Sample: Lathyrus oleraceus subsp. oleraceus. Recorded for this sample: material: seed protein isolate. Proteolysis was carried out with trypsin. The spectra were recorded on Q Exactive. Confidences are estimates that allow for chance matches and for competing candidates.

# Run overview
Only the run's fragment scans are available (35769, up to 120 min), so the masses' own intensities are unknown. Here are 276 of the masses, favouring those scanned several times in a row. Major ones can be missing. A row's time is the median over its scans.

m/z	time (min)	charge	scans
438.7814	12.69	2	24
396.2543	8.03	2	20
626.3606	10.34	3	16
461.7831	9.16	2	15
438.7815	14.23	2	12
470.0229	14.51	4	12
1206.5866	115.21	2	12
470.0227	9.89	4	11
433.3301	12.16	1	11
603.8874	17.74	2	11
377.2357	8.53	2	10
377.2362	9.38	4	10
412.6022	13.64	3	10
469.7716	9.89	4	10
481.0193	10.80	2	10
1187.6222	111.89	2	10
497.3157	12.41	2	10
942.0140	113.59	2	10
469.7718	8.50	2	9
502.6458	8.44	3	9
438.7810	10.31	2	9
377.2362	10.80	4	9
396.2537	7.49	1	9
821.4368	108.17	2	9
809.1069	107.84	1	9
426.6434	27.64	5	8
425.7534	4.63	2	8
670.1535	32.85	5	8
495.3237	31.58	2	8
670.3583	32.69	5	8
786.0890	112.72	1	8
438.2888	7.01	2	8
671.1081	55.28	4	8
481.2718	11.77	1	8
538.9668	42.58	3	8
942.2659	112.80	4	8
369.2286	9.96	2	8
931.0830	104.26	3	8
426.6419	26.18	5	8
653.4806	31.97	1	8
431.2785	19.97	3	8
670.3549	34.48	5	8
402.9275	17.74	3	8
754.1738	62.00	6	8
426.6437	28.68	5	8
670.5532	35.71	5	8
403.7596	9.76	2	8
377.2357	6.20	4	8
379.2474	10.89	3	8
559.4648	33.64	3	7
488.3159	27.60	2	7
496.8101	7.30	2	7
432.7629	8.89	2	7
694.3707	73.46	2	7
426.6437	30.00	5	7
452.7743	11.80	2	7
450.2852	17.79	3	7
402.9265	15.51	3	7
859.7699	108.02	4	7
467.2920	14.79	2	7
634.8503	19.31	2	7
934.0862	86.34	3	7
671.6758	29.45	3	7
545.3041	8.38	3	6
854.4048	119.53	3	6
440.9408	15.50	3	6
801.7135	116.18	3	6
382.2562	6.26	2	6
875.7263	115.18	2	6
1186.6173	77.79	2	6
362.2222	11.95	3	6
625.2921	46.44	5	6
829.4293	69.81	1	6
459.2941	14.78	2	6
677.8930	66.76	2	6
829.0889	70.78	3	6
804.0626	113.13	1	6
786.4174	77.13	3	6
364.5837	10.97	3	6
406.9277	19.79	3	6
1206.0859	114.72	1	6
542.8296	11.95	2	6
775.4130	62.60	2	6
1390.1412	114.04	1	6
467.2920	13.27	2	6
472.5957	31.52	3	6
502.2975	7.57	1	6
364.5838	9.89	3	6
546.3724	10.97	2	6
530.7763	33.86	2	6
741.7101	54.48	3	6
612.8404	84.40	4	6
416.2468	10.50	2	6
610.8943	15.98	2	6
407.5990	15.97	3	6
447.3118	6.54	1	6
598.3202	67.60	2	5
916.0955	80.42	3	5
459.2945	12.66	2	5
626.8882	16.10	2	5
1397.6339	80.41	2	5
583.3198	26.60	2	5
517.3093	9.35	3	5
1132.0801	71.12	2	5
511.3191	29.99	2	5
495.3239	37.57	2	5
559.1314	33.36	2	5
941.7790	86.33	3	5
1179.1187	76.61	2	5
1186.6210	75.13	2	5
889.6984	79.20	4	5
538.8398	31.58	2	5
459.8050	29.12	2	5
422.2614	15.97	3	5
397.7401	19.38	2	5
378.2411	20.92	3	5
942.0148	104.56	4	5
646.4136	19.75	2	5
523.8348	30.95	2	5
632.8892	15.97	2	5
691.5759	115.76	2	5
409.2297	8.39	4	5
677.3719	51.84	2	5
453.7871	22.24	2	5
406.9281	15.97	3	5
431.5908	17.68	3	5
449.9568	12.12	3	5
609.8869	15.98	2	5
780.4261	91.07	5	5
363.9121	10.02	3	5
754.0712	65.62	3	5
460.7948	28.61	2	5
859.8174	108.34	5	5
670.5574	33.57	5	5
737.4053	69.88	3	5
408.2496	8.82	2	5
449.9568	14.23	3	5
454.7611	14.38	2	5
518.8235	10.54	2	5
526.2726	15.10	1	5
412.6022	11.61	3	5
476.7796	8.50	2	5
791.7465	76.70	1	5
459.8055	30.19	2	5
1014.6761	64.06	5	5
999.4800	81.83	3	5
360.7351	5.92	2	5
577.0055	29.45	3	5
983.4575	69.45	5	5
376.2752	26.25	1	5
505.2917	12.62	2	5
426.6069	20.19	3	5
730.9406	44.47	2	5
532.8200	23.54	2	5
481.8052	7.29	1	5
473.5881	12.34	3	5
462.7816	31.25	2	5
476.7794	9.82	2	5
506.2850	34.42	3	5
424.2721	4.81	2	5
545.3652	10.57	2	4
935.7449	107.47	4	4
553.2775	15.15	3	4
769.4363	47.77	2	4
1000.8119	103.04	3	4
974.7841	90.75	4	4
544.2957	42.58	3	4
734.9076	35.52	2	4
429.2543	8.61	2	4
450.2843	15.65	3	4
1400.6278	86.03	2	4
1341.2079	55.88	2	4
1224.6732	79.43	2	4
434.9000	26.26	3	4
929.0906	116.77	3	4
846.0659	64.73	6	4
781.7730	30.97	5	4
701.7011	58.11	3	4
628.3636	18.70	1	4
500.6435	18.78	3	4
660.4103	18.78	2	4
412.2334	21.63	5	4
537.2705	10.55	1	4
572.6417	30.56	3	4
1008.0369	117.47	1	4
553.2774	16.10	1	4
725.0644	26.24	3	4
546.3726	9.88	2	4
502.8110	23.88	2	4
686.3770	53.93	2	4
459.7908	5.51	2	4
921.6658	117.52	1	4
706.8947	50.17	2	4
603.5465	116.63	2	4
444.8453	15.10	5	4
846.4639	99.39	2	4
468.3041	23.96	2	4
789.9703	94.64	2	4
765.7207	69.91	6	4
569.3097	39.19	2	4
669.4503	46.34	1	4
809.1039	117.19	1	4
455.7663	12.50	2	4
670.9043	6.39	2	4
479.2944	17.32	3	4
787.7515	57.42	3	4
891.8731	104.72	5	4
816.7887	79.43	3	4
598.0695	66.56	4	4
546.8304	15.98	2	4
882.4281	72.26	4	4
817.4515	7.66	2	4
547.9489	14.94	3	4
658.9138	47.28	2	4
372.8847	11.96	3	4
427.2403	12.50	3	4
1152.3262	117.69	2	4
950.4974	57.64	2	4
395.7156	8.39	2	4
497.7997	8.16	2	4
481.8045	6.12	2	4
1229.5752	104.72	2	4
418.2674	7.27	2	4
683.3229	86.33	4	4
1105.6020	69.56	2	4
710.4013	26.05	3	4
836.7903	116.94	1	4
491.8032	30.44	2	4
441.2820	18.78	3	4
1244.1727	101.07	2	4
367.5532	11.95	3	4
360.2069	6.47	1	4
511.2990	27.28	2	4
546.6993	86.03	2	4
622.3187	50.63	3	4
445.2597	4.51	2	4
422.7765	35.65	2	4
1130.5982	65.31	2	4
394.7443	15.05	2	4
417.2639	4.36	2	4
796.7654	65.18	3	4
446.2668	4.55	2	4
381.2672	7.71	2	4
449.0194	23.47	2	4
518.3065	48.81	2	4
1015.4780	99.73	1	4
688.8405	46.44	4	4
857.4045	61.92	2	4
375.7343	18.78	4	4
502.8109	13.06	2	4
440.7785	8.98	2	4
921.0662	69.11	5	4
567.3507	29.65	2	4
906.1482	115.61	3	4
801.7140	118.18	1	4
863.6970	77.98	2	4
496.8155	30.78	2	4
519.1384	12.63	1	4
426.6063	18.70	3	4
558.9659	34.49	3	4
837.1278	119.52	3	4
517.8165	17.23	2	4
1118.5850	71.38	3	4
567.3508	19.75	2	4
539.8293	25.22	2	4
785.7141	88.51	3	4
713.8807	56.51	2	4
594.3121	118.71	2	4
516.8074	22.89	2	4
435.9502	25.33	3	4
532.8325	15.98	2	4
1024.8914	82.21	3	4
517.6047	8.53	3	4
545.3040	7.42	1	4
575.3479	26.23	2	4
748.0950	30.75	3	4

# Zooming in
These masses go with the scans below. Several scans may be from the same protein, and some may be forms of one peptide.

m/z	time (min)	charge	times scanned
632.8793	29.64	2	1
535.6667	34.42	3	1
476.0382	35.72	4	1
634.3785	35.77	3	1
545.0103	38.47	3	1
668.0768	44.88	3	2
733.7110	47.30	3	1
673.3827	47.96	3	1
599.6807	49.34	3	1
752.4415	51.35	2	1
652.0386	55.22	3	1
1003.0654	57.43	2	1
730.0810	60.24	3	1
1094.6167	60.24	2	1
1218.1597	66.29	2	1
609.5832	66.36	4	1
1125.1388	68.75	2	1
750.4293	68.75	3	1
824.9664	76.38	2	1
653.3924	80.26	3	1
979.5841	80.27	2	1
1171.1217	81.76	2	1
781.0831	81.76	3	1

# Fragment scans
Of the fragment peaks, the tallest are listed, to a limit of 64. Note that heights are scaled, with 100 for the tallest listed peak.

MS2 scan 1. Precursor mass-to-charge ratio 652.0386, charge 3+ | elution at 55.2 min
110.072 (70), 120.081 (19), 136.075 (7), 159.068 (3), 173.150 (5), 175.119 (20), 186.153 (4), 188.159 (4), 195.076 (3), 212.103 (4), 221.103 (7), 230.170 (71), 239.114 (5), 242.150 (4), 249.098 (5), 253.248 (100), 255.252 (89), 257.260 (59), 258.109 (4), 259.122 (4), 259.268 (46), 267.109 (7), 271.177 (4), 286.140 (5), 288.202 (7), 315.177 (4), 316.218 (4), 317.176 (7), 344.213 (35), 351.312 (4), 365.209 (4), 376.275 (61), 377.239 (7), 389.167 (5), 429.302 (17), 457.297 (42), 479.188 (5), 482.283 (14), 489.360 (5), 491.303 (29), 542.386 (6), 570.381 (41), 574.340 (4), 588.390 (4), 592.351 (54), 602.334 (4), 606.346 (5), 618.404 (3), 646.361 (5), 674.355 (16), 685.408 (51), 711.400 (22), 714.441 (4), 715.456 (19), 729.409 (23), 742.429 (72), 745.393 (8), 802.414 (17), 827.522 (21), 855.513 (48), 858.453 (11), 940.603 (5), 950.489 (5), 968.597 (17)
Peaks accounted for: [(376.275, "y1"), (491.303, "y2"), (592.351, "y3"), (729.409, "y4"), (365.209, "y4^2"), (858.453, "y5"), (344.213, "b1"), (457.297, "b2"), (570.381, "b3"), (685.408, "b4"), (742.429, "b5"), (855.513, "b6"), (968.597, "b7"), (574.340, "y3-18"), (711.400, "y4-18"), (316.218, "a1"), (429.302, "a2"), (542.386, "a3"), (827.522, "a6"), (940.603, "a7"), (646.361, "p-17^3"), (221.103, "internal-HT-18"), (239.114, "internal-HT"), (242.150, "internal-LQ"), (249.098, "internal-EH-18"), (258.109, "internal-QE"), (267.109, "internal-EH"), (286.140, "internal-LN(+0.98)G"), (110.072, "immonium H"), (230.170, "intact tag")]
Proposed sequence: (+229.16)-NLLN(+0.98)GLLQEHTDK(+229.16)
Posterior probability: 0.99

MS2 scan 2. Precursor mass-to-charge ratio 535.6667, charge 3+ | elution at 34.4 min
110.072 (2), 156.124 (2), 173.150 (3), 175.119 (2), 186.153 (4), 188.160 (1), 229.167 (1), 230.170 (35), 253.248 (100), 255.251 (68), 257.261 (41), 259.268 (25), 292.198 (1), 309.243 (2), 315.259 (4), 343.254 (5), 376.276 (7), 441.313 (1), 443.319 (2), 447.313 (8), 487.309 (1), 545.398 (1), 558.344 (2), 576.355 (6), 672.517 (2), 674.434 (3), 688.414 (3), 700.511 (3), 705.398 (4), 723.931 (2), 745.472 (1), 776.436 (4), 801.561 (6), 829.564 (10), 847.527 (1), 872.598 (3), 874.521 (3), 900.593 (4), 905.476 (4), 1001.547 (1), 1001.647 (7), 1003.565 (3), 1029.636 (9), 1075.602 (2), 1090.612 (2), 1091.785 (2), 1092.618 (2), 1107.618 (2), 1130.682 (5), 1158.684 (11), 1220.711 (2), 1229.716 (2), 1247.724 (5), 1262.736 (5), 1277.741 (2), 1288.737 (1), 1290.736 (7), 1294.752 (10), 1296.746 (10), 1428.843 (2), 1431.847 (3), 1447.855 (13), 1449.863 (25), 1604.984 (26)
Peaks accounted for: [(376.276, "y1"), (447.313, "y2"), (576.355, "y3"), (705.398, "y4"), (776.436, "y5"), (905.476, "y6"), (1262.736, "y7"), (343.254, "b1"), (700.511, "b2"), (900.593, "b4"), (1029.636, "b5"), (1158.684, "b6"), (1229.716, "b7"), (558.344, "y3-18"), (315.259, "a1"), (672.517, "a2"), (801.561, "a3"), (872.598, "a4"), (1130.682, "a6"), (1604.984, "p"), (230.170, "intact tag")]
Proposed sequence: (+229.16)-LK(+229.16)EAEEAK(+229.16)
Posterior probability: 0.99

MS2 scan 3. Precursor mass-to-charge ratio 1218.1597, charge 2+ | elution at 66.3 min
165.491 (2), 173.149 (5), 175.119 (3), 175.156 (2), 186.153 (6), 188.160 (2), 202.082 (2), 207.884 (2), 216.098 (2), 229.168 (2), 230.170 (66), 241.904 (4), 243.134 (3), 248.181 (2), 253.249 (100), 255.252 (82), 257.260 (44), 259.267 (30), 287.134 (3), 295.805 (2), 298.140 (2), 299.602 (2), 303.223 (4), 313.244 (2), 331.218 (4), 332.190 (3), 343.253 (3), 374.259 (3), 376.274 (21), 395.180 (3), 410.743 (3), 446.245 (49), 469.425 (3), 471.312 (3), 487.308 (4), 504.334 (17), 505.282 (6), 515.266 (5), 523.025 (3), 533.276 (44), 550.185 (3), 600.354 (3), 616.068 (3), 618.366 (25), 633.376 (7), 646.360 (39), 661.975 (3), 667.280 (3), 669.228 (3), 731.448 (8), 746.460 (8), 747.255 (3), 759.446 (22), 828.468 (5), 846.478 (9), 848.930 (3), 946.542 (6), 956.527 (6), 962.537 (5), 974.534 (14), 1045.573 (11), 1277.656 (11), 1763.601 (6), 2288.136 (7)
Peaks accounted for: [(376.274, "y1"), (504.334, "y2"), (633.376, "y3"), (746.460, "y4"), (962.537, "y6"), (1277.656, "y9"), (331.218, "b1"), (446.245, "b2"), (533.276, "b3"), (646.360, "b4"), (759.446, "b5"), (846.478, "b6"), (974.534, "b7"), (1045.573, "b8"), (487.308, "y2-17"), (515.266, "b3-18"), (828.468, "b6-18"), (956.527, "b7-18"), (303.223, "a1"), (505.282, "a3"), (618.366, "a4"), (731.448, "a5"), (946.542, "a7"), (287.134, "internal-SQA"), (230.170, "intact tag")]
Proposed sequence: (+229.16)-TDSLLSQALSNNSELEQK(+229.16)
Posterior probability: 0.99

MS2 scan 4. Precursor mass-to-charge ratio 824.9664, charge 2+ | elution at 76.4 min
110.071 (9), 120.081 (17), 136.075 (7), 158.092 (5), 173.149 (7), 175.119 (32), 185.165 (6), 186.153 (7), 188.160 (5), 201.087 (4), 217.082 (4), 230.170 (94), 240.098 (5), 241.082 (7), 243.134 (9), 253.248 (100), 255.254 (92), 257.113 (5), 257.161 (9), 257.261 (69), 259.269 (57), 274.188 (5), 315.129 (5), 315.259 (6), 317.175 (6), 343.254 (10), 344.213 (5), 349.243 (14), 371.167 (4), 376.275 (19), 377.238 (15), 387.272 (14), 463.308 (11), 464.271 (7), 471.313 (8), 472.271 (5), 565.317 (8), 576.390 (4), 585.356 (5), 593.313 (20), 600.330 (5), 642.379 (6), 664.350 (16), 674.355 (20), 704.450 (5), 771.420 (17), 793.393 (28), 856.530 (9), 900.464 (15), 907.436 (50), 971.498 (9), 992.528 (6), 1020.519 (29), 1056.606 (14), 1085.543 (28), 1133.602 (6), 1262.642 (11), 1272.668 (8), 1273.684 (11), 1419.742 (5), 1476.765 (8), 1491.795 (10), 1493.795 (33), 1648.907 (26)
Peaks accounted for: [(175.119, "y1"), (274.188, "y2"), (387.272, "y3"), (856.530, "y7"), (1056.606, "y9"), (1272.668, "y11"), (377.238, "b1"), (464.271, "b2"), (593.313, "b3"), (664.350, "b4"), (793.393, "b5"), (907.436, "b6"), (1020.519, "b7"), (1133.602, "b8"), (1262.642, "b9"), (158.092, "y1-17"), (257.161, "y2-17"), (349.243, "a1"), (565.317, "a3"), (992.528, "a7"), (1648.907, "p"), (315.129, "internal-AEN"), (120.081, "immonium F"), (230.170, "intact tag")]
Proposed sequence: (+229.16)-FSEAENLLEIVR
Posterior probability: 0.90

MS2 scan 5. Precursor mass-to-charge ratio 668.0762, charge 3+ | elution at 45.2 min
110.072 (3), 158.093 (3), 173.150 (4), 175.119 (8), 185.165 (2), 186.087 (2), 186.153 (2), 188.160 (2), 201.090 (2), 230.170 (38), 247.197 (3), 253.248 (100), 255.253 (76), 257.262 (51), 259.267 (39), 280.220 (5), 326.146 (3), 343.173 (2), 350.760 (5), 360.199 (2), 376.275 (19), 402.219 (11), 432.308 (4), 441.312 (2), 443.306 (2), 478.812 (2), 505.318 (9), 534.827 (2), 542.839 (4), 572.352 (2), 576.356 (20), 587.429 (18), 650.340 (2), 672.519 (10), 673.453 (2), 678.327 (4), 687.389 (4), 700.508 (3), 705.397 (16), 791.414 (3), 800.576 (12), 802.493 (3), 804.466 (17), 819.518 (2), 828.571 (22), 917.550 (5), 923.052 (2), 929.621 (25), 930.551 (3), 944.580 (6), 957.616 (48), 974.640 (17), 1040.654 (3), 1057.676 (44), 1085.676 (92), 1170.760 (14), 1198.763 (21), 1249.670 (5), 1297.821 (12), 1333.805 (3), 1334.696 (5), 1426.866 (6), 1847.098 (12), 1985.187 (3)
Peaks accounted for: [(376.275, "y1"), (505.318, "y2"), (576.356, "y3"), (705.397, "y4"), (804.466, "y5"), (917.550, "y6"), (587.429, "b1"), (700.508, "b2"), (350.760, "b2^2"), (828.571, "b3"), (957.616, "b4"), (1085.676, "b5"), (1198.763, "b6"), (1297.821, "b7"), (1426.866, "b8"), (687.389, "y4-18"), (534.827, "b5-17^2"), (672.519, "a2"), (800.576, "a3"), (929.621, "a4"), (1057.676, "a5"), (1170.760, "a6"), (230.170, "intact tag")]
Proposed sequence: (+229.16)-K(+229.16)LQEQIVEAEK(+229.16)
Posterior probability: 0.99

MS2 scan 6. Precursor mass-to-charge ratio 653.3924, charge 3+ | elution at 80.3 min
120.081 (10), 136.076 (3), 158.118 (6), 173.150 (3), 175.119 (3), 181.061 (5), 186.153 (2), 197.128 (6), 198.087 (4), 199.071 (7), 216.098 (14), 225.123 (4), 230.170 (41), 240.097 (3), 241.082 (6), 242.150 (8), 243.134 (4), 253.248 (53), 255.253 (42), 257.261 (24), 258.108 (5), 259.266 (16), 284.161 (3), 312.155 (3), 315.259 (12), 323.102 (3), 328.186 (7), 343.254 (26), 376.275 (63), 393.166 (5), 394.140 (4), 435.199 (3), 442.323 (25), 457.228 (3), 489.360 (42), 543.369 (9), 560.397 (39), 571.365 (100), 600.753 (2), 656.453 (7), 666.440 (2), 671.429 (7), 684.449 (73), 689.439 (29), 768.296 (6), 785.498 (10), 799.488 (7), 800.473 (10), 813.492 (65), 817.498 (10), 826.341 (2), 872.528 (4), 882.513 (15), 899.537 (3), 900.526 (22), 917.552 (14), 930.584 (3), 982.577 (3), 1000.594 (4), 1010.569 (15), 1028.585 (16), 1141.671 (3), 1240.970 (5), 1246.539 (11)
Peaks accounted for: [(376.275, "y1"), (489.360, "y2"), (560.397, "y3"), (689.439, "y4"), (817.498, "y5"), (930.584, "y6"), (343.254, "b1"), (442.323, "b2"), (571.365, "b3"), (684.449, "b4"), (813.492, "b5"), (900.526, "b6"), (1028.585, "b7"), (1141.671, "b8"), (671.429, "y4-18"), (799.488, "y5-18"), (800.473, "y5-17"), (666.440, "b4-18"), (882.513, "b6-18"), (1010.569, "b7-18"), (315.259, "a1"), (543.369, "a3"), (656.453, "a4"), (785.498, "a5"), (872.528, "a6"), (1000.594, "a7"), (198.087, "internal-SQ-18"), (216.098, "internal-SQ"), (225.123, "internal-EL-18"), (240.097, "internal-QE-18"), (242.150, "internal-QL"), (243.134, "internal-EL"), (258.108, "internal-QE"), (230.170, "intact tag")]
Proposed sequence: (+229.16)-IVELESQLQEALK(+229.16)
Posterior probability: 0.99

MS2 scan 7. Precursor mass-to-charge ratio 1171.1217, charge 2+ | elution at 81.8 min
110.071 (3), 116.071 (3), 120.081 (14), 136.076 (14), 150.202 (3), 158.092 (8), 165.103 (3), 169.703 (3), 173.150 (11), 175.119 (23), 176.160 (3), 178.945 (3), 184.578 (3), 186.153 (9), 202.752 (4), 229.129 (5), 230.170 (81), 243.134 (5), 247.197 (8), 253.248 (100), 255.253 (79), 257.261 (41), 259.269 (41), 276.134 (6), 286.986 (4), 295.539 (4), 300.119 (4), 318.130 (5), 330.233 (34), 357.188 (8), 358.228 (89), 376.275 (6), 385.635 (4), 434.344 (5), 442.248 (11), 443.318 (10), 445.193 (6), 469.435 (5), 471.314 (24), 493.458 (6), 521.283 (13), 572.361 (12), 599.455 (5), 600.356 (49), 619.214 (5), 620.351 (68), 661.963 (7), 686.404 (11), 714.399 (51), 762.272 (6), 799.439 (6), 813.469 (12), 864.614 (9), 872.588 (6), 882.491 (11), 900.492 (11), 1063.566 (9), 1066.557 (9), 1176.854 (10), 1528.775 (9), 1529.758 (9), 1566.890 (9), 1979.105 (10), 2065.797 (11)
Peaks accounted for: [(175.119, "y1"), (521.283, "y4"), (620.351, "y5"), (1528.775, "y13"), (358.228, "b1"), (471.314, "b2"), (600.356, "b3"), (714.399, "b4"), (813.469, "b5"), (900.492, "b6"), (1063.566, "b7"), (158.092, "y1-17"), (229.129, "y2-17"), (357.188, "y3-17"), (882.491, "b6-18"), (330.233, "a1"), (443.318, "a2"), (572.361, "a3"), (686.404, "a4"), (243.134, "internal-LE"), (276.134, "internal-FQ"), (300.119, "internal-TSE-18"), (318.130, "internal-TSE"), (445.193, "internal-SELD"), (120.081, "immonium F"), (136.076, "immonium Y"), (230.170, "intact tag")]
Proposed sequence: (+229.16)-QLENVSYLTSELDVFQAR
Posterior probability: 0.99

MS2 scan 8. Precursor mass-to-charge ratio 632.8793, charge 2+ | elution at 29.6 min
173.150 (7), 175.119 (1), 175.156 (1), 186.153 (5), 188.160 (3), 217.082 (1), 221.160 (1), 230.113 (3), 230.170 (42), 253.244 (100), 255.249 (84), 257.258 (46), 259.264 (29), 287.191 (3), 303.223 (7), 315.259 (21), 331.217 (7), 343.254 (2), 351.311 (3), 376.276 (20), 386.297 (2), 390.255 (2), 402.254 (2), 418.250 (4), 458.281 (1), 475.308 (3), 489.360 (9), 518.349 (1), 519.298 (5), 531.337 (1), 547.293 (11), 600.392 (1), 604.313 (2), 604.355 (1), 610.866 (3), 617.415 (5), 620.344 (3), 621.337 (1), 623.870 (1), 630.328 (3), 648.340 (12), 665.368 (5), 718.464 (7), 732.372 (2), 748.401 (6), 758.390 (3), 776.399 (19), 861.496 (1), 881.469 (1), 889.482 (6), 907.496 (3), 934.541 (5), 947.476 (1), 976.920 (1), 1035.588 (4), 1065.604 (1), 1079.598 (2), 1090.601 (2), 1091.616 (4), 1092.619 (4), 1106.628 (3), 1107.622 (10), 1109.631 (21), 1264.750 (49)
Peaks accounted for: [(376.276, "y1"), (489.360, "y2"), (617.415, "y3"), (718.464, "y4"), (934.541, "y6"), (331.217, "b1"), (418.250, "b2"), (547.293, "b3"), (648.340, "b4"), (776.399, "b5"), (889.482, "b6"), (600.392, "y3-17"), (630.328, "b4-18"), (758.390, "b5-18"), (303.223, "a1"), (390.255, "a2"), (519.298, "a3"), (620.344, "a4"), (748.401, "a5"), (623.870, "p-18^2"), (1264.750, "p"), (230.170, "intact tag")]
Proposed sequence: (+229.16)-TSETQIK(+229.16)
Posterior probability: 0.99

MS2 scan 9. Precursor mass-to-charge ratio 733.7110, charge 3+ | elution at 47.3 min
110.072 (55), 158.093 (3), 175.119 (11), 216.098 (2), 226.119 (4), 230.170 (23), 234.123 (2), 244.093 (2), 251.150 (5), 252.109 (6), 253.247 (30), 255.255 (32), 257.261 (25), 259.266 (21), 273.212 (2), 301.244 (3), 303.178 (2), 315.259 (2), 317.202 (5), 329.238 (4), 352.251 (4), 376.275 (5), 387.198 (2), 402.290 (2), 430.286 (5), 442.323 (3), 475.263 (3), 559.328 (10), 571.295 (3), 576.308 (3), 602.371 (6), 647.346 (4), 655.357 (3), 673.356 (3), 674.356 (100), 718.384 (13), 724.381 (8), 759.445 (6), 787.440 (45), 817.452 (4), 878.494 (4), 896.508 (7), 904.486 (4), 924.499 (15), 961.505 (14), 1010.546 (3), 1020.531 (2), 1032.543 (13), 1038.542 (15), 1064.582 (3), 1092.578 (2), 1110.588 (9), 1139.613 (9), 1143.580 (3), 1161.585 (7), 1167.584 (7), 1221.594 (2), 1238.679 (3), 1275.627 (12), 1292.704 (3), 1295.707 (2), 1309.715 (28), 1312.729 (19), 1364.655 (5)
Peaks accounted for: [(175.119, "y1"), (303.178, "y2"), (475.263, "y4"), (576.308, "y5"), (647.346, "y6"), (718.384, "y7"), (817.452, "y8"), (904.486, "y9"), (961.505, "y10"), (1032.543, "y11"), (1161.585, "y12"), (1275.627, "y13"), (317.202, "b1"), (430.286, "b2"), (559.328, "b3"), (674.356, "b4"), (787.440, "b5"), (924.499, "b6"), (1038.542, "b7"), (1167.584, "b8"), (158.093, "y1-17"), (387.198, "y3-17"), (1143.580, "y12-18"), (1020.531, "b7-18"), (1221.594, "b9-17"), (1364.655, "b11-18"), (402.290, "a2"), (759.445, "a5"), (896.508, "a6"), (1010.546, "a7"), (216.098, "internal-AGS"), (244.093, "internal-NE"), (251.150, "internal-LH"), (252.109, "internal-HN"), (110.072, "immonium H"), (230.170, "intact tag")]
Proposed sequence: (+229.16)-SLEDLHNEAGSVAATATQR
Posterior probability: 0.99

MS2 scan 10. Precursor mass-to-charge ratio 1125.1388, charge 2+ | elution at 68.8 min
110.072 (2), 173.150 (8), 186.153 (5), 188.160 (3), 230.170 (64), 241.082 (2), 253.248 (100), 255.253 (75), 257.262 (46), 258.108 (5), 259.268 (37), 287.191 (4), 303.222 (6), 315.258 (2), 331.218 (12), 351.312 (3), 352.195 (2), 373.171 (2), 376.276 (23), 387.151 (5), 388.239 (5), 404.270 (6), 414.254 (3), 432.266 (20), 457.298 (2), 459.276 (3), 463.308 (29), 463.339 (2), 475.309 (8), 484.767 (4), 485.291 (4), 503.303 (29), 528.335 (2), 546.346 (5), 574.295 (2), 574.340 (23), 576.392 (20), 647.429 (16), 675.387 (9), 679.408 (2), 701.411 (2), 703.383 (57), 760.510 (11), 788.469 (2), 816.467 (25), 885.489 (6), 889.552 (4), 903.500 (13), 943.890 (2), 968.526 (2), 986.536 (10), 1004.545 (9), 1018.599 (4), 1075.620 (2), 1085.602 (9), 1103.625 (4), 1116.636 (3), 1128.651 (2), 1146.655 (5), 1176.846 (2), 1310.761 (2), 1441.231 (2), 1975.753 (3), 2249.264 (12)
Peaks accounted for: [(376.276, "y1"), (463.308, "y2"), (576.392, "y3"), (647.429, "y4"), (760.510, "y5"), (889.552, "y6"), (1018.599, "y7"), (1146.655, "y8"), (331.218, "b1"), (432.266, "b2"), (503.303, "b3"), (574.340, "b4"), (703.383, "b5"), (816.467, "b6"), (903.500, "b7"), (1004.545, "b8"), (1128.651, "y8-18"), (414.254, "b2-18"), (485.291, "b3-18"), (885.489, "b7-18"), (986.536, "b8-18"), (1085.602, "b9-18"), (303.222, "a1"), (404.270, "a2"), (475.309, "a3"), (546.346, "a4"), (675.387, "a5"), (788.469, "a6"), (2249.264, "p"), (258.108, "internal-QE"), (373.171, "internal-TAAE"), (387.151, "internal-QEE"), (230.170, "intact tag")]
Proposed sequence: (+229.16)-TTAAELSTVQEELALSK(+229.16)
Posterior probability: 0.99

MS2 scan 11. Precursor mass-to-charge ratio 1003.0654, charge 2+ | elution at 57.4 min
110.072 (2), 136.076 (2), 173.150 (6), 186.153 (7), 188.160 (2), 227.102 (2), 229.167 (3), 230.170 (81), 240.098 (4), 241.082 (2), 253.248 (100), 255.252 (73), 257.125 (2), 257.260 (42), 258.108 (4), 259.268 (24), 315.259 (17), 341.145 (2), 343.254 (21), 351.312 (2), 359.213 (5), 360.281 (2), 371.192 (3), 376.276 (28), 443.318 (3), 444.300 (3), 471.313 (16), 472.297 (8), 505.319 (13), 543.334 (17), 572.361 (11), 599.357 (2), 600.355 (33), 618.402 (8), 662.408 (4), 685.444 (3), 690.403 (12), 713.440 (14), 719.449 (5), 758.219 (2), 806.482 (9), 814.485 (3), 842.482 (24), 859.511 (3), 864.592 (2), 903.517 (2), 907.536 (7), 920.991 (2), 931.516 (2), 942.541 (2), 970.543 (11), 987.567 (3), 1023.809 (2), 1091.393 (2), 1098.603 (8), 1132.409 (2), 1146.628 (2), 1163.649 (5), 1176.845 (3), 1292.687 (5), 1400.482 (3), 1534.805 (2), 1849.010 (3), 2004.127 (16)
Peaks accounted for: [(376.276, "y1"), (505.319, "y2"), (618.402, "y3"), (719.449, "y4"), (806.482, "y5"), (907.536, "y6"), (1163.649, "y8"), (1292.687, "y9"), (1534.805, "y11"), (343.254, "b1"), (471.313, "b2"), (600.355, "b3"), (713.440, "b4"), (842.482, "b5"), (970.543, "b6"), (1098.603, "b7"), (1146.628, "y8-17"), (315.259, "a1"), (443.318, "a2"), (572.361, "a3"), (685.444, "a4"), (814.485, "a5"), (942.541, "a6"), (371.192, "internal-QEL"), (230.170, "intact tag")]
Proposed sequence: (+229.16)-IQELEQQTSTLEK(+229.16)
Posterior probability: 0.99

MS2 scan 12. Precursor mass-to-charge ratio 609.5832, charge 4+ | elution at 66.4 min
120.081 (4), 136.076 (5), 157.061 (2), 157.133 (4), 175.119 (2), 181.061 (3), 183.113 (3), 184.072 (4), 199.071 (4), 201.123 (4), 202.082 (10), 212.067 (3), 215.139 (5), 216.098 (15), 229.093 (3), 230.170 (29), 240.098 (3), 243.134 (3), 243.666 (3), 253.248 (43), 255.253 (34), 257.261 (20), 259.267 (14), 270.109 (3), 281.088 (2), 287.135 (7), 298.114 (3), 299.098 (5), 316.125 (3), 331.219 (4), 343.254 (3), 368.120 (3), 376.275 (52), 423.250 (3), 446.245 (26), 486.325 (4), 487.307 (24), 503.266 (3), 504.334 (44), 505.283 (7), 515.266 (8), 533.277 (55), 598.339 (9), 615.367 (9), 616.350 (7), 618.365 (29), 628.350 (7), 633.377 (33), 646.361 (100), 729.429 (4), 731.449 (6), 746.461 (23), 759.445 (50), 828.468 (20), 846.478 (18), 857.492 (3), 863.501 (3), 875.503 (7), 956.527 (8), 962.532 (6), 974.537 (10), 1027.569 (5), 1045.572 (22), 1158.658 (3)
The same neutral mass as scan 3, in a different charge state and at about the same time. Shared peaks include scan 3's b6, b7, b8, y1, y2, y3, y4 and y6.
Peaks accounted for: [(376.275, "y1"), (504.334, "y2"), (633.377, "y3"), (746.461, "y4"), (875.503, "y5"), (962.532, "y6"), (331.219, "b1"), (446.245, "b2"), (533.277, "b3"), (646.361, "b4"), (759.445, "b5"), (846.478, "b6"), (974.537, "b7"), (1045.572, "b8"), (1158.658, "b9"), (486.325, "y2-18"), (487.307, "y2-17"), (615.367, "y3-18"), (616.350, "y3-17"), (729.429, "y4-17"), (857.492, "y5-18"), (515.266, "b3-18"), (628.350, "b4-18"), (828.468, "b6-18"), (956.527, "b7-18"), (1027.569, "b8-18"), (505.283, "a3"), (618.365, "a4"), (731.449, "a5"), (183.113, "internal-SL-18"), (184.072, "internal-SN-18"), (201.123, "internal-SL"), (202.082, "internal-SN"), (215.139, "internal-EL-28"), (216.098, "internal-SQ"), (229.093, "internal-NN"), (243.134, "internal-EL"), (287.135, "internal-SQA"), (298.114, "internal-SNN-18"), (316.125, "internal-SNN"), (230.170, "intact tag")]
Proposed sequence: (+229.16)-TDSLLSQALSNNSELEQK(+229.16)
Posterior probability: 0.99

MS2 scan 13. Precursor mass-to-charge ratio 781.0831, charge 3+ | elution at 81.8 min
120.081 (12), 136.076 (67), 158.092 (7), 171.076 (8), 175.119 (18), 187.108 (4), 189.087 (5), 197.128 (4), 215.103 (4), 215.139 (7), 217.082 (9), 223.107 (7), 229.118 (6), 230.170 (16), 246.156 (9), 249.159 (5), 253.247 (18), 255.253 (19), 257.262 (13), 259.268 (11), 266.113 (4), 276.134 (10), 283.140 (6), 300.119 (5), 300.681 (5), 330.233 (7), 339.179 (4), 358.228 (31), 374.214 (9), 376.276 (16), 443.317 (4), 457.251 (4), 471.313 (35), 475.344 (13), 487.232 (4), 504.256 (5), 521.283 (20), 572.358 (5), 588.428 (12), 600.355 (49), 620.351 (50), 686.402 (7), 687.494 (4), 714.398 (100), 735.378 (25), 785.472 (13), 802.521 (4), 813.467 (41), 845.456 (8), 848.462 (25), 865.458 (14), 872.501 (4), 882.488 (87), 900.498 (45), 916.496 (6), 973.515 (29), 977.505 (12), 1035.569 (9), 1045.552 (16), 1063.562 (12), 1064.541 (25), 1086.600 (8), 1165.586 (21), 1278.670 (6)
The same neutral mass as scan 7, in a different charge state and at about the same time. Shared peaks include that scan's b3, b4, b5, b6, b7, y1, y4 and y5.
Peaks accounted for: [(175.119, "y1"), (246.156, "y2"), (374.214, "y3"), (521.283, "y4"), (620.351, "y5"), (735.378, "y6"), (848.462, "y7"), (977.505, "y8"), (1064.541, "y9"), (1165.586, "y10"), (1278.670, "y11"), (358.228, "b1"), (471.313, "b2"), (600.355, "b3"), (714.398, "b4"), (813.467, "b5"), (900.498, "b6"), (1063.562, "b7"), (158.092, "y1-17"), (504.256, "y4-17"), (882.488, "b6-18"), (1045.552, "b7-18"), (330.233, "a1"), (443.317, "a2"), (572.358, "a3"), (686.402, "a4"), (785.472, "a5"), (872.501, "a6"), (1035.569, "a7"), (171.076, "internal-TS-18"), (187.108, "internal-VS"), (189.087, "internal-TS"), (197.128, "internal-LT-18"), (215.103, "internal-DV"), (215.139, "internal-LT"), (217.082, "internal-SE"), (229.118, "internal-LD"), (276.134, "internal-FQ"), (120.081, "immonium F"), (136.076, "immonium Y"), (230.170, "intact tag")]
Proposed sequence: (+229.16)-QLENVSYLTSELDVFQAR
Posterior probability: 0.99

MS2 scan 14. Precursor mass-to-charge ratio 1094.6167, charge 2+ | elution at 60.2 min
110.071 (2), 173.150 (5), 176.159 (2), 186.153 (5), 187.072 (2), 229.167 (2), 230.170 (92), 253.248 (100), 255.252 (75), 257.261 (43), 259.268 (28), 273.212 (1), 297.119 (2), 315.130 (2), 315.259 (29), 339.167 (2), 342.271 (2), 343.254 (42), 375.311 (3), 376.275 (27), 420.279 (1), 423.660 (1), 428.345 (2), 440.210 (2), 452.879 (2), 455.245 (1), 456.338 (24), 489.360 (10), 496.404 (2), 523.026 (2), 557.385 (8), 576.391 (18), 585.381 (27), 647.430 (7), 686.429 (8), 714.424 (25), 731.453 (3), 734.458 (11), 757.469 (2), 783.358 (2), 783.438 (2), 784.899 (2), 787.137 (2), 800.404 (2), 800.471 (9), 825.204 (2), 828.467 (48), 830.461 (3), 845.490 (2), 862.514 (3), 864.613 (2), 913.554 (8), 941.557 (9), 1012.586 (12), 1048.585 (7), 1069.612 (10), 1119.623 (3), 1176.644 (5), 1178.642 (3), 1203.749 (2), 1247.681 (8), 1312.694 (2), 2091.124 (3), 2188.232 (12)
Peaks accounted for: [(376.275, "y1"), (489.360, "y2"), (576.391, "y3"), (647.430, "y4"), (734.458, "y5"), (862.514, "y6"), (1048.585, "y8"), (1119.623, "y9"), (1176.644, "y10"), (1247.681, "y11"), (343.254, "b1"), (456.338, "b2"), (585.381, "b3"), (714.424, "b4"), (828.467, "b5"), (941.557, "b6"), (1012.586, "b7"), (1069.612, "b8"), (845.490, "y6-17"), (315.259, "a1"), (428.345, "a2"), (557.385, "a3"), (686.429, "a4"), (800.471, "a5"), (913.554, "a6"), (2188.232, "p"), (187.072, "internal-GE"), (297.119, "internal-GEQ-18"), (315.130, "internal-GEQ"), (230.170, "intact tag")]
Proposed sequence: (+229.16)-ILEENIAGAGEQSASLK(+229.16)
Posterior probability: 0.99

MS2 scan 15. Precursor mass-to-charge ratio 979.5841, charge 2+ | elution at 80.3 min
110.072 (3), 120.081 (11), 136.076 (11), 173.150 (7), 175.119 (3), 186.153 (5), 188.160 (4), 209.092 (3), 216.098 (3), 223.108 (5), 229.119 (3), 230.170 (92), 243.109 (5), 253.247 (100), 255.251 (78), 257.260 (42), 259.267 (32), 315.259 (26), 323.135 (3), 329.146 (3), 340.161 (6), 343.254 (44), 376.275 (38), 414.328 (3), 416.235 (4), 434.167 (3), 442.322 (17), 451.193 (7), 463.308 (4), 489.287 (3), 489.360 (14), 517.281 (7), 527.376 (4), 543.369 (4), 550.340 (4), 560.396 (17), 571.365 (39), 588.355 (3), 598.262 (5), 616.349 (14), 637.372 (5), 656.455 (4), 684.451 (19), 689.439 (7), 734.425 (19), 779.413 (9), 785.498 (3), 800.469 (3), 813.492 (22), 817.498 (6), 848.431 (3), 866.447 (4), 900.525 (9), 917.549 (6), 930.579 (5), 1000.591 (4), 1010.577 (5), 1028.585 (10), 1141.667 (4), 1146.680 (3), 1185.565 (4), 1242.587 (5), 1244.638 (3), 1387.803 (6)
Same neutral mass as scan 6, in a different charge state and at about the same time. The peaks in common include that scan's b7, b8, y1, y2, y3, y4, y5 and y6.
Peaks accounted for: [(376.275, "y1"), (489.360, "y2"), (560.396, "y3"), (689.439, "y4"), (817.498, "y5"), (930.579, "y6"), (1387.803, "y10"), (343.254, "b1"), (442.322, "b2"), (571.365, "b3"), (684.451, "b4"), (813.492, "b5"), (900.525, "b6"), (1028.585, "b7"), (1141.667, "b8"), (800.469, "y5-17"), (1010.577, "b7-18"), (315.259, "a1"), (414.328, "a2"), (543.369, "a3"), (656.455, "a4"), (785.498, "a5"), (1000.591, "a7"), (329.146, "internal-QEA"), (230.170, "intact tag")]
Proposed sequence: (+229.16)-IVELESQLQEALK(+229.16)
Posterior probability: 0.99

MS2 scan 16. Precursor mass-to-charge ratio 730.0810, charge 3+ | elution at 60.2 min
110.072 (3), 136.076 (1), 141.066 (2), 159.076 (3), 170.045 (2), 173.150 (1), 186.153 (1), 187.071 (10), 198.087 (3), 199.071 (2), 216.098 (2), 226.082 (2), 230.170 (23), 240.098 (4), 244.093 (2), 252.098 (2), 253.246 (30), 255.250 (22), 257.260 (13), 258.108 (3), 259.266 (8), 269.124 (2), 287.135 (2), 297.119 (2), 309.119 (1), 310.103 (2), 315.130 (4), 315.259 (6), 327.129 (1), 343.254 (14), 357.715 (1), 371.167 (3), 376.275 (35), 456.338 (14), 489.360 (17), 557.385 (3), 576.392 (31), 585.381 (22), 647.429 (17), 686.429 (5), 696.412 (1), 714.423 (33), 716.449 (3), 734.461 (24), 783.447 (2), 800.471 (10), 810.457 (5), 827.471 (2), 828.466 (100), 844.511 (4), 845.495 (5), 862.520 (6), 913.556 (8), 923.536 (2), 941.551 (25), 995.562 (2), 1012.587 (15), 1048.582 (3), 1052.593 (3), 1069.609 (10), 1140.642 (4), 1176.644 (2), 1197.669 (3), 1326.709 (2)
The same neutral mass as scan 14, in a different charge state and at about the same time. The peaks in common include scan 14's y1, y2, y3, y4, y5, y6, y8 and y10.
Peaks accounted for: [(376.275, "y1"), (489.360, "y2"), (576.392, "y3"), (647.429, "y4"), (734.461, "y5"), (862.520, "y6"), (1048.582, "y8"), (1176.644, "y10"), (343.254, "b1"), (456.338, "b2"), (585.381, "b3"), (714.423, "b4"), (828.466, "b5"), (941.551, "b6"), (1012.587, "b7"), (1069.609, "b8"), (1140.642, "b9"), (1197.669, "b10"), (1326.709, "b11"), (716.449, "y5-18"), (844.511, "y6-18"), (845.495, "y6-17"), (696.412, "b4-18"), (810.457, "b5-18"), (923.536, "b6-18"), (995.562, "b7-17"), (315.259, "a1"), (557.385, "a3"), (686.429, "a4"), (800.471, "a5"), (913.556, "a6"), (141.066, "internal-SA-18"), (159.076, "internal-SA"), (187.071, "internal-GE"), (198.087, "internal-QS-18"), (216.098, "internal-QS"), (226.082, "internal-EN-18"), (240.098, "internal-EQ-18"), (244.093, "internal-EN"), (258.108, "internal-EQ"), (269.124, "internal-QSA-18"), (287.135, "internal-QSA"), (297.119, "internal-GEQ-18"), (315.130, "internal-GEQ"), (230.170, "intact tag")]
Proposed sequence: (+229.16)-ILEENIAGAGEQSASLK(+229.16)
Posterior probability: 0.99

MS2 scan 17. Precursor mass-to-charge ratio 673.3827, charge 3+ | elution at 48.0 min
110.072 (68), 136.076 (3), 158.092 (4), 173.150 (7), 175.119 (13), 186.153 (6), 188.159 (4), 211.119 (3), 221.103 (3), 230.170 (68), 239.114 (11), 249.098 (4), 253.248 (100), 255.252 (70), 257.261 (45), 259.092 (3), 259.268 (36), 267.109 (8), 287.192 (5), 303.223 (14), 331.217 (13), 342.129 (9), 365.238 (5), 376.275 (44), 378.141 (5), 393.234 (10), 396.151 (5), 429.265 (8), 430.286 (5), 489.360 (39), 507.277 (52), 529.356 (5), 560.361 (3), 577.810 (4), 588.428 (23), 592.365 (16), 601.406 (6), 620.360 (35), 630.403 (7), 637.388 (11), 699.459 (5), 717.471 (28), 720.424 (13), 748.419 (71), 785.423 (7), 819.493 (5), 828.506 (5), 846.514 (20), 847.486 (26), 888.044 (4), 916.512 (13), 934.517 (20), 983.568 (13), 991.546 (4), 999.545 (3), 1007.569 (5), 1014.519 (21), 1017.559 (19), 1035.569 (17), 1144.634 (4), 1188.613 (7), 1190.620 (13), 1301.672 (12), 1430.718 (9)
Peaks accounted for: [(376.275, "y1"), (489.360, "y2"), (588.428, "y3"), (717.471, "y4"), (846.514, "y5"), (983.568, "y6"), (393.234, "b1"), (507.277, "b2"), (620.360, "b3"), (748.419, "b4"), (847.486, "b5"), (934.517, "b6"), (1035.569, "b7"), (1301.672, "b9"), (1430.718, "b10"), (699.459, "y4-18"), (828.506, "y5-18"), (916.512, "b6-18"), (1017.559, "b7-18"), (577.810, "b8-18^2"), (365.238, "a1"), (592.365, "a3"), (720.424, "a4"), (819.493, "a5"), (1007.569, "a7"), (211.119, "internal-TH-28"), (221.103, "internal-TH-18"), (239.114, "internal-TH"), (249.098, "internal-HE-18"), (259.092, "internal-EE"), (267.109, "internal-HE"), (378.141, "internal-HEE-18"), (396.151, "internal-HEE"), (110.072, "immonium H"), (136.076, "immonium Y"), (230.170, "intact tag")]
Proposed sequence: (+229.16)-YNLQVSTHEEVLK(+229.16)
Posterior probability: 0.99

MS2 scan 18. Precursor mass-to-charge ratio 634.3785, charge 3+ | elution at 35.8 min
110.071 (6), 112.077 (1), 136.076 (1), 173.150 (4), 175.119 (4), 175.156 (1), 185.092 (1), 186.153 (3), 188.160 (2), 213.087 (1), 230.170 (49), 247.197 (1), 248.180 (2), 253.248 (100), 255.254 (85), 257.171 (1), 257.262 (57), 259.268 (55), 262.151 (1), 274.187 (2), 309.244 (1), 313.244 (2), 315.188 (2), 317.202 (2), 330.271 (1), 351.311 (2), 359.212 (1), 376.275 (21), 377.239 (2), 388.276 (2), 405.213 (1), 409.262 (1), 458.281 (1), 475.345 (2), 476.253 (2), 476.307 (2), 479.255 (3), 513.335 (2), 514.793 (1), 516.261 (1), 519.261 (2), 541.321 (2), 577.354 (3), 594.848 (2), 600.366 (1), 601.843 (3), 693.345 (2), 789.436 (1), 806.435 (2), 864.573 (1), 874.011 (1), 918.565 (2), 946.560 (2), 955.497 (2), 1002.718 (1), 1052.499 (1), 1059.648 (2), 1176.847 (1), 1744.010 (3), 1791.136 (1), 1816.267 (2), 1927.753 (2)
Peaks accounted for: [(376.275, "y1"), (513.335, "y2"), (257.171, "y2^2"), (600.366, "y3"), (409.262, "b3^2"), (946.560, "b4"), (1059.648, "b5"), (594.848, "b6^2"), (918.565, "a4"), (110.071, "immonium H"), (230.170, "intact tag")]
Proposed sequence: (+229.16)-K(+229.16)TEELELSHK(+229.16)
Posterior probability: 0.90

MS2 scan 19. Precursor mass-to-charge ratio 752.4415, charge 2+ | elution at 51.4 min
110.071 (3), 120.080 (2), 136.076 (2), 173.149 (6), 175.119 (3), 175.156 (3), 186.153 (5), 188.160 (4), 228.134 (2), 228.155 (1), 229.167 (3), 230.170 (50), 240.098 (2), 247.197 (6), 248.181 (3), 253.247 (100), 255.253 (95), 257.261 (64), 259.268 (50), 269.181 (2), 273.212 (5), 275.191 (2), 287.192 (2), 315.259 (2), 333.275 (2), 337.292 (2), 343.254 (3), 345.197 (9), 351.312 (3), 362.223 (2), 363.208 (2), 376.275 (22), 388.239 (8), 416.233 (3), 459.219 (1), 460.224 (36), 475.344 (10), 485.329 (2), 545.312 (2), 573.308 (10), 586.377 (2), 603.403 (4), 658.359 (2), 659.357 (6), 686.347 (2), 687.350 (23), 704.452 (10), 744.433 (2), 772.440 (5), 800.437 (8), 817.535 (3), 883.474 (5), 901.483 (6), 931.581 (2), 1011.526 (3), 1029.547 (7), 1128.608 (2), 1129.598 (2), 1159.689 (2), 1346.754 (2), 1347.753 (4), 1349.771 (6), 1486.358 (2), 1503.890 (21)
Peaks accounted for: [(376.275, "y1"), (475.344, "y2"), (603.403, "y3"), (704.452, "y4"), (817.535, "y5"), (931.581, "y6"), (1159.689, "y8"), (345.197, "b1"), (460.224, "b2"), (573.308, "b3"), (687.350, "b4"), (800.437, "b5"), (901.483, "b6"), (1029.547, "b7"), (1128.608, "b8"), (586.377, "y3-17"), (883.474, "b6-18"), (1011.526, "b7-18"), (545.312, "a3"), (659.357, "a4"), (772.440, "a5"), (230.170, "intact tag")]
Proposed sequence: (+229.16)-DDLNLTQVK(+229.16)
Posterior probability: 0.99

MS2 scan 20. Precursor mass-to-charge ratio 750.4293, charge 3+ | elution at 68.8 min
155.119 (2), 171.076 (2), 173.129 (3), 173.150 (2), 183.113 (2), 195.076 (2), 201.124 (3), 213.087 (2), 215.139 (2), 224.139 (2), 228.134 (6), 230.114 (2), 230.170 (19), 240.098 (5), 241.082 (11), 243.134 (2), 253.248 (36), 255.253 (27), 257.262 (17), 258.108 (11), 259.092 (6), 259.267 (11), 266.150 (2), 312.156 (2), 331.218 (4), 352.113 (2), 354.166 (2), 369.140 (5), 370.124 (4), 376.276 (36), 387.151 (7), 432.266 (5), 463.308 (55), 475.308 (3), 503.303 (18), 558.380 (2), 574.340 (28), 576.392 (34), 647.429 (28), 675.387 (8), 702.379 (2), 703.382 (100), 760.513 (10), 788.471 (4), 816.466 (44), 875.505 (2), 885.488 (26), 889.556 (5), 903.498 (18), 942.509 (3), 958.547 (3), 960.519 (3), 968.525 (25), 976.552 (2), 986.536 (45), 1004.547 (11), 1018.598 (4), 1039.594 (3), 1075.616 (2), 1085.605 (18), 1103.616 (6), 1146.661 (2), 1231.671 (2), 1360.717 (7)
Same neutral mass as scan 10, in a different charge state and at about the same time. Recurring here: scan 10's y1, y2, y3, y4, y5, y6, y7 and y8.
Peaks accounted for: [(376.276, "y1"), (463.308, "y2"), (576.392, "y3"), (647.429, "y4"), (760.513, "y5"), (889.556, "y6"), (1018.598, "y7"), (1146.661, "y8"), (331.218, "b1"), (432.266, "b2"), (503.303, "b3"), (574.340, "b4"), (703.382, "b5"), (816.466, "b6"), (903.498, "b7"), (1004.547, "b8"), (1103.616, "b9"), (1231.671, "b10"), (1360.717, "b11"), (558.380, "y3-18"), (885.488, "b7-18"), (986.536, "b8-18"), (1085.605, "b9-18"), (475.308, "a3"), (675.387, "a5"), (788.471, "a6"), (875.505, "a7"), (976.552, "a8"), (1075.616, "a9"), (173.129, "internal-LS-28"), (183.113, "internal-LS-18"), (201.124, "internal-LS"), (215.139, "internal-EL-28"), (228.134, "internal-VQ"), (230.114, "internal-QE-28"), (240.098, "internal-QE-18"), (241.082, "internal-EE-18"), (243.134, "internal-EL"), (258.108, "internal-QE"), (259.092, "internal-EE"), (369.140, "internal-QEE-18"), (387.151, "internal-QEE"), (230.170, "intact tag")]
Proposed sequence: (+229.16)-TTAAELSTVQEELALSK(+229.16)
Posterior probability: 0.99

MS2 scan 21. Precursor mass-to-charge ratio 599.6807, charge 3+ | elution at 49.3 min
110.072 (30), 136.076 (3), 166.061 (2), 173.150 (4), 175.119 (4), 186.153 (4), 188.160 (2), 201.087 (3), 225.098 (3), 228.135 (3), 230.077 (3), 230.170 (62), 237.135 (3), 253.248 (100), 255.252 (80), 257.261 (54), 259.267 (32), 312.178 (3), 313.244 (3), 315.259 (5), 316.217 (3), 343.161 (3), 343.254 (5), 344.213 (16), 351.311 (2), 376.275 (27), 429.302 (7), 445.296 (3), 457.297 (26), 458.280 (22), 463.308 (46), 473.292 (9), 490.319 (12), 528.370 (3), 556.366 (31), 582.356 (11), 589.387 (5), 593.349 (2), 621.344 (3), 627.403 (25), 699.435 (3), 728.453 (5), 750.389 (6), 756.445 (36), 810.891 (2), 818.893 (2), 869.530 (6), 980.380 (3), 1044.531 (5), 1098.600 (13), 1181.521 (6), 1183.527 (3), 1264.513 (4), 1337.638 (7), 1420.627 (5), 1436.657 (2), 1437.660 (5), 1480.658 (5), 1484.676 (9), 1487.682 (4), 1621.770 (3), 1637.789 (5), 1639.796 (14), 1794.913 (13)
Peaks accounted for: [(376.275, "y1"), (463.308, "y2"), (699.435, "y4"), (621.344, "y9^2"), (344.213, "b1"), (457.297, "b2"), (556.366, "b3"), (627.403, "b4"), (756.445, "b5"), (869.530, "b6"), (1098.600, "b8"), (445.296, "y2-18"), (582.356, "y3-18"), (316.217, "a1"), (429.302, "a2"), (528.370, "a3"), (728.453, "a5"), (343.161, "internal-LND"), (110.072, "immonium H"), (230.170, "intact tag")]
Proposed sequence: (+229.16)-NLVAELNDVHSK(+229.16)
Posterior probability: 0.99

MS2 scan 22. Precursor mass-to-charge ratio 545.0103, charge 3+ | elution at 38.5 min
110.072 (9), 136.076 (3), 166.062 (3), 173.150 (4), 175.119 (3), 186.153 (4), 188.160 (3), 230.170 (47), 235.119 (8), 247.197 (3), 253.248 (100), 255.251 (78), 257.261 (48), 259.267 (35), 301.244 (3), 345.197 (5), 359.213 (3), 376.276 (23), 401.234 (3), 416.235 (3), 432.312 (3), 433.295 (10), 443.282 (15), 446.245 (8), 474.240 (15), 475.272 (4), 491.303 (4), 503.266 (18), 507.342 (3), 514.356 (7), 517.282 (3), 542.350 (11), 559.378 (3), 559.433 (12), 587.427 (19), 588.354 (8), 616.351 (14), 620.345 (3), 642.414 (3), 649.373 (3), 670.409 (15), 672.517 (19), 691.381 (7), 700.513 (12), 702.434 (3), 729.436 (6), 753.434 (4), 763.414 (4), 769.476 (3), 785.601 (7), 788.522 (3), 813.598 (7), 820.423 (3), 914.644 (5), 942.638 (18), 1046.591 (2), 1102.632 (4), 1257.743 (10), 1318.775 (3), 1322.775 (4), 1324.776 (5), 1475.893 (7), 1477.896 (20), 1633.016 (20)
Peaks accounted for: [(376.276, "y1"), (491.303, "y2"), (620.345, "y3"), (691.381, "y4"), (820.423, "y5"), (1046.591, "y7"), (587.427, "b1"), (700.513, "b2"), (813.598, "b3"), (942.638, "b4"), (507.342, "b5^2"), (1257.743, "b7"), (559.433, "a1"), (672.517, "a2"), (785.601, "a3"), (914.644, "a4"), (1633.016, "p"), (230.170, "intact tag")]
Proposed sequence: (+229.16)-K(+229.16)IIEAEDK(+229.16)
Posterior probability: 0.99

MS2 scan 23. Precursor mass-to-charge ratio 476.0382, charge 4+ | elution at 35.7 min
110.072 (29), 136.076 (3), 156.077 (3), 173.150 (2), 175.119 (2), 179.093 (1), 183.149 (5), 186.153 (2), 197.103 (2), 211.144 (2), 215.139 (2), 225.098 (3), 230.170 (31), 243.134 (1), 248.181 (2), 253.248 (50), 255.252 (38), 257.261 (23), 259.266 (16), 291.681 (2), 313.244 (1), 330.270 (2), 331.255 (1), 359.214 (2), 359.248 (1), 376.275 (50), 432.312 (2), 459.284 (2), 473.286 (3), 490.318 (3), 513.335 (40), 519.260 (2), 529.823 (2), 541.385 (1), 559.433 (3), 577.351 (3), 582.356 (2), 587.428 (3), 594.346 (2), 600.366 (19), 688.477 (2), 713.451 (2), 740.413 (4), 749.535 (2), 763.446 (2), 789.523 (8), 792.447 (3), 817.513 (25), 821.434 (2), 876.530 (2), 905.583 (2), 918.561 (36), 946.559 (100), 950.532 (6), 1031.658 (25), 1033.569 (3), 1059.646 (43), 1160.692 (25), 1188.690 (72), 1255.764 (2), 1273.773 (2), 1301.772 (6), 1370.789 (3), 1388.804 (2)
The same neutral mass as scan 18, at another charge and at about the same time. Shared peaks include scan 18's b4, b5, y1, y2 and y3.
Peaks accounted for: [(376.275, "y1"), (513.335, "y2"), (600.366, "y3"), (713.451, "y4"), (587.428, "b1"), (688.477, "b2"), (817.513, "b3"), (946.559, "b4"), (1059.646, "b5"), (1188.690, "b6"), (1301.772, "b7"), (1388.804, "b8"), (359.248, "y1-17"), (582.356, "y3-18"), (291.681, "y3-18^2"), (1370.789, "b8-18"), (559.433, "a1"), (789.523, "a3"), (918.561, "a4"), (1160.692, "a6"), (1273.773, "a7"), (197.103, "internal-SH-28"), (215.139, "internal-EL-28"), (225.098, "internal-SH"), (243.134, "internal-EL"), (110.072, "immonium H"), (230.170, "intact tag")]
Proposed sequence: (+229.16)-K(+229.16)TEELELSHK(+229.16)
Posterior probability: 0.99

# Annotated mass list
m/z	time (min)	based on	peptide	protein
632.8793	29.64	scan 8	(+229.16)-TSETQIK(+229.16)	Uncharacterized protein (A0A9D4VSV0)
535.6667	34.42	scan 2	(+229.16)-LK(+229.16)EAEEAK(+229.16)	Uncharacterized protein (A0A9D4VSV0)
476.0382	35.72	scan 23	(+229.16)-K(+229.16)TEELELSHK(+229.16)	Uncharacterized protein (A0A9D4VSV0)
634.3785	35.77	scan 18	(+229.16)-K(+229.16)TEELELSHK(+229.16)	Uncharacterized protein (A0A9D4VSV0)
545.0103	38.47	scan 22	(+229.16)-K(+229.16)IIEAEDK(+229.16)	Uncharacterized protein (A0A9D4VSV0)
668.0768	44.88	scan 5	(+229.16)-K(+229.16)LQEQIVEAEK(+229.16)	Uncharacterized protein (A0A9D4VSV0)
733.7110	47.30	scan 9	(+229.16)-SLEDLHNEAGSVAATATQR	Uncharacterized protein (A0A9D4VSV0)
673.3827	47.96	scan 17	(+229.16)-YNLQVSTHEEVLK(+229.16)	Uncharacterized protein (A0A9D4VSV0)
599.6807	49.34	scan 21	(+229.16)-NLVAELNDVHSK(+229.16)	Uncharacterized protein (A0A9D4VSV0)
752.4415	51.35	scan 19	(+229.16)-DDLNLTQVK(+229.16)	Uncharacterized protein (A0A9D4VSV0)
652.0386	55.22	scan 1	(+229.16)-NLLN(+0.98)GLLQEHTDK(+229.16)	Uncharacterized protein (A0A9D4VSV0)
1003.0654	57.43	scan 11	(+229.16)-IQELEQQTSTLEK(+229.16)	Uncharacterized protein (A0A9D4VSV0)
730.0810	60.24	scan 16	(+229.16)-ILEENIAGAGEQSASLK(+229.16)	Uncharacterized protein (A0A9D4VSV0)
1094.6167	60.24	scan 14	(+229.16)-ILEENIAGAGEQSASLK(+229.16)	Uncharacterized protein (A0A9D4VSV0)
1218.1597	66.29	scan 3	(+229.16)-TDSLLSQALSNNSELEQK(+229.16)	Uncharacterized protein (A0A9D4VSV0)
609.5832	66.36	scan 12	(+229.16)-TDSLLSQALSNNSELEQK(+229.16)	Uncharacterized protein (A0A9D4VSV0)
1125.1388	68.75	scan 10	(+229.16)-TTAAELSTVQEELALSK(+229.16)	Uncharacterized protein (A0A9D4VSV0)
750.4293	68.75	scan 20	(+229.16)-TTAAELSTVQEELALSK(+229.16)	Uncharacterized protein (A0A9D4VSV0)
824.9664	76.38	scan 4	(+229.16)-FSEAENLLEIVR	Uncharacterized protein (A0A9D4VSV0)
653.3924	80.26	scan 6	(+229.16)-IVELESQLQEALK(+229.16)	Uncharacterized protein (A0A9D4VSV0)
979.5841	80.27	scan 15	(+229.16)-IVELESQLQEALK(+229.16)	Uncharacterized protein (A0A9D4VSV0)
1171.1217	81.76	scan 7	(+229.16)-QLENVSYLTSELDVFQAR	Uncharacterized protein (A0A9D4VSV0)
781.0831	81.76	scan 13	(+229.16)-QLENVSYLTSELDVFQAR	Uncharacterized protein (A0A9D4VSV0)

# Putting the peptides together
- Scans 1, 2, 3, 4, 5, 6, 7, 8, 9, 10, 11, 12, 13, 14, 15, 16, 17, 18, 19, 20, 21, 22 and 23: 17 peptides of Uncharacterized protein (KIW84_074098, A0A9D4VSV0). These scans cover residues 131-151, 153-165, 277-293, 322-328, 432-449, 452-470, 541-561, 639-651, 663-680, 723-743, 827-843, 866-873, 921-932 and 944-956 of its 1360 residues.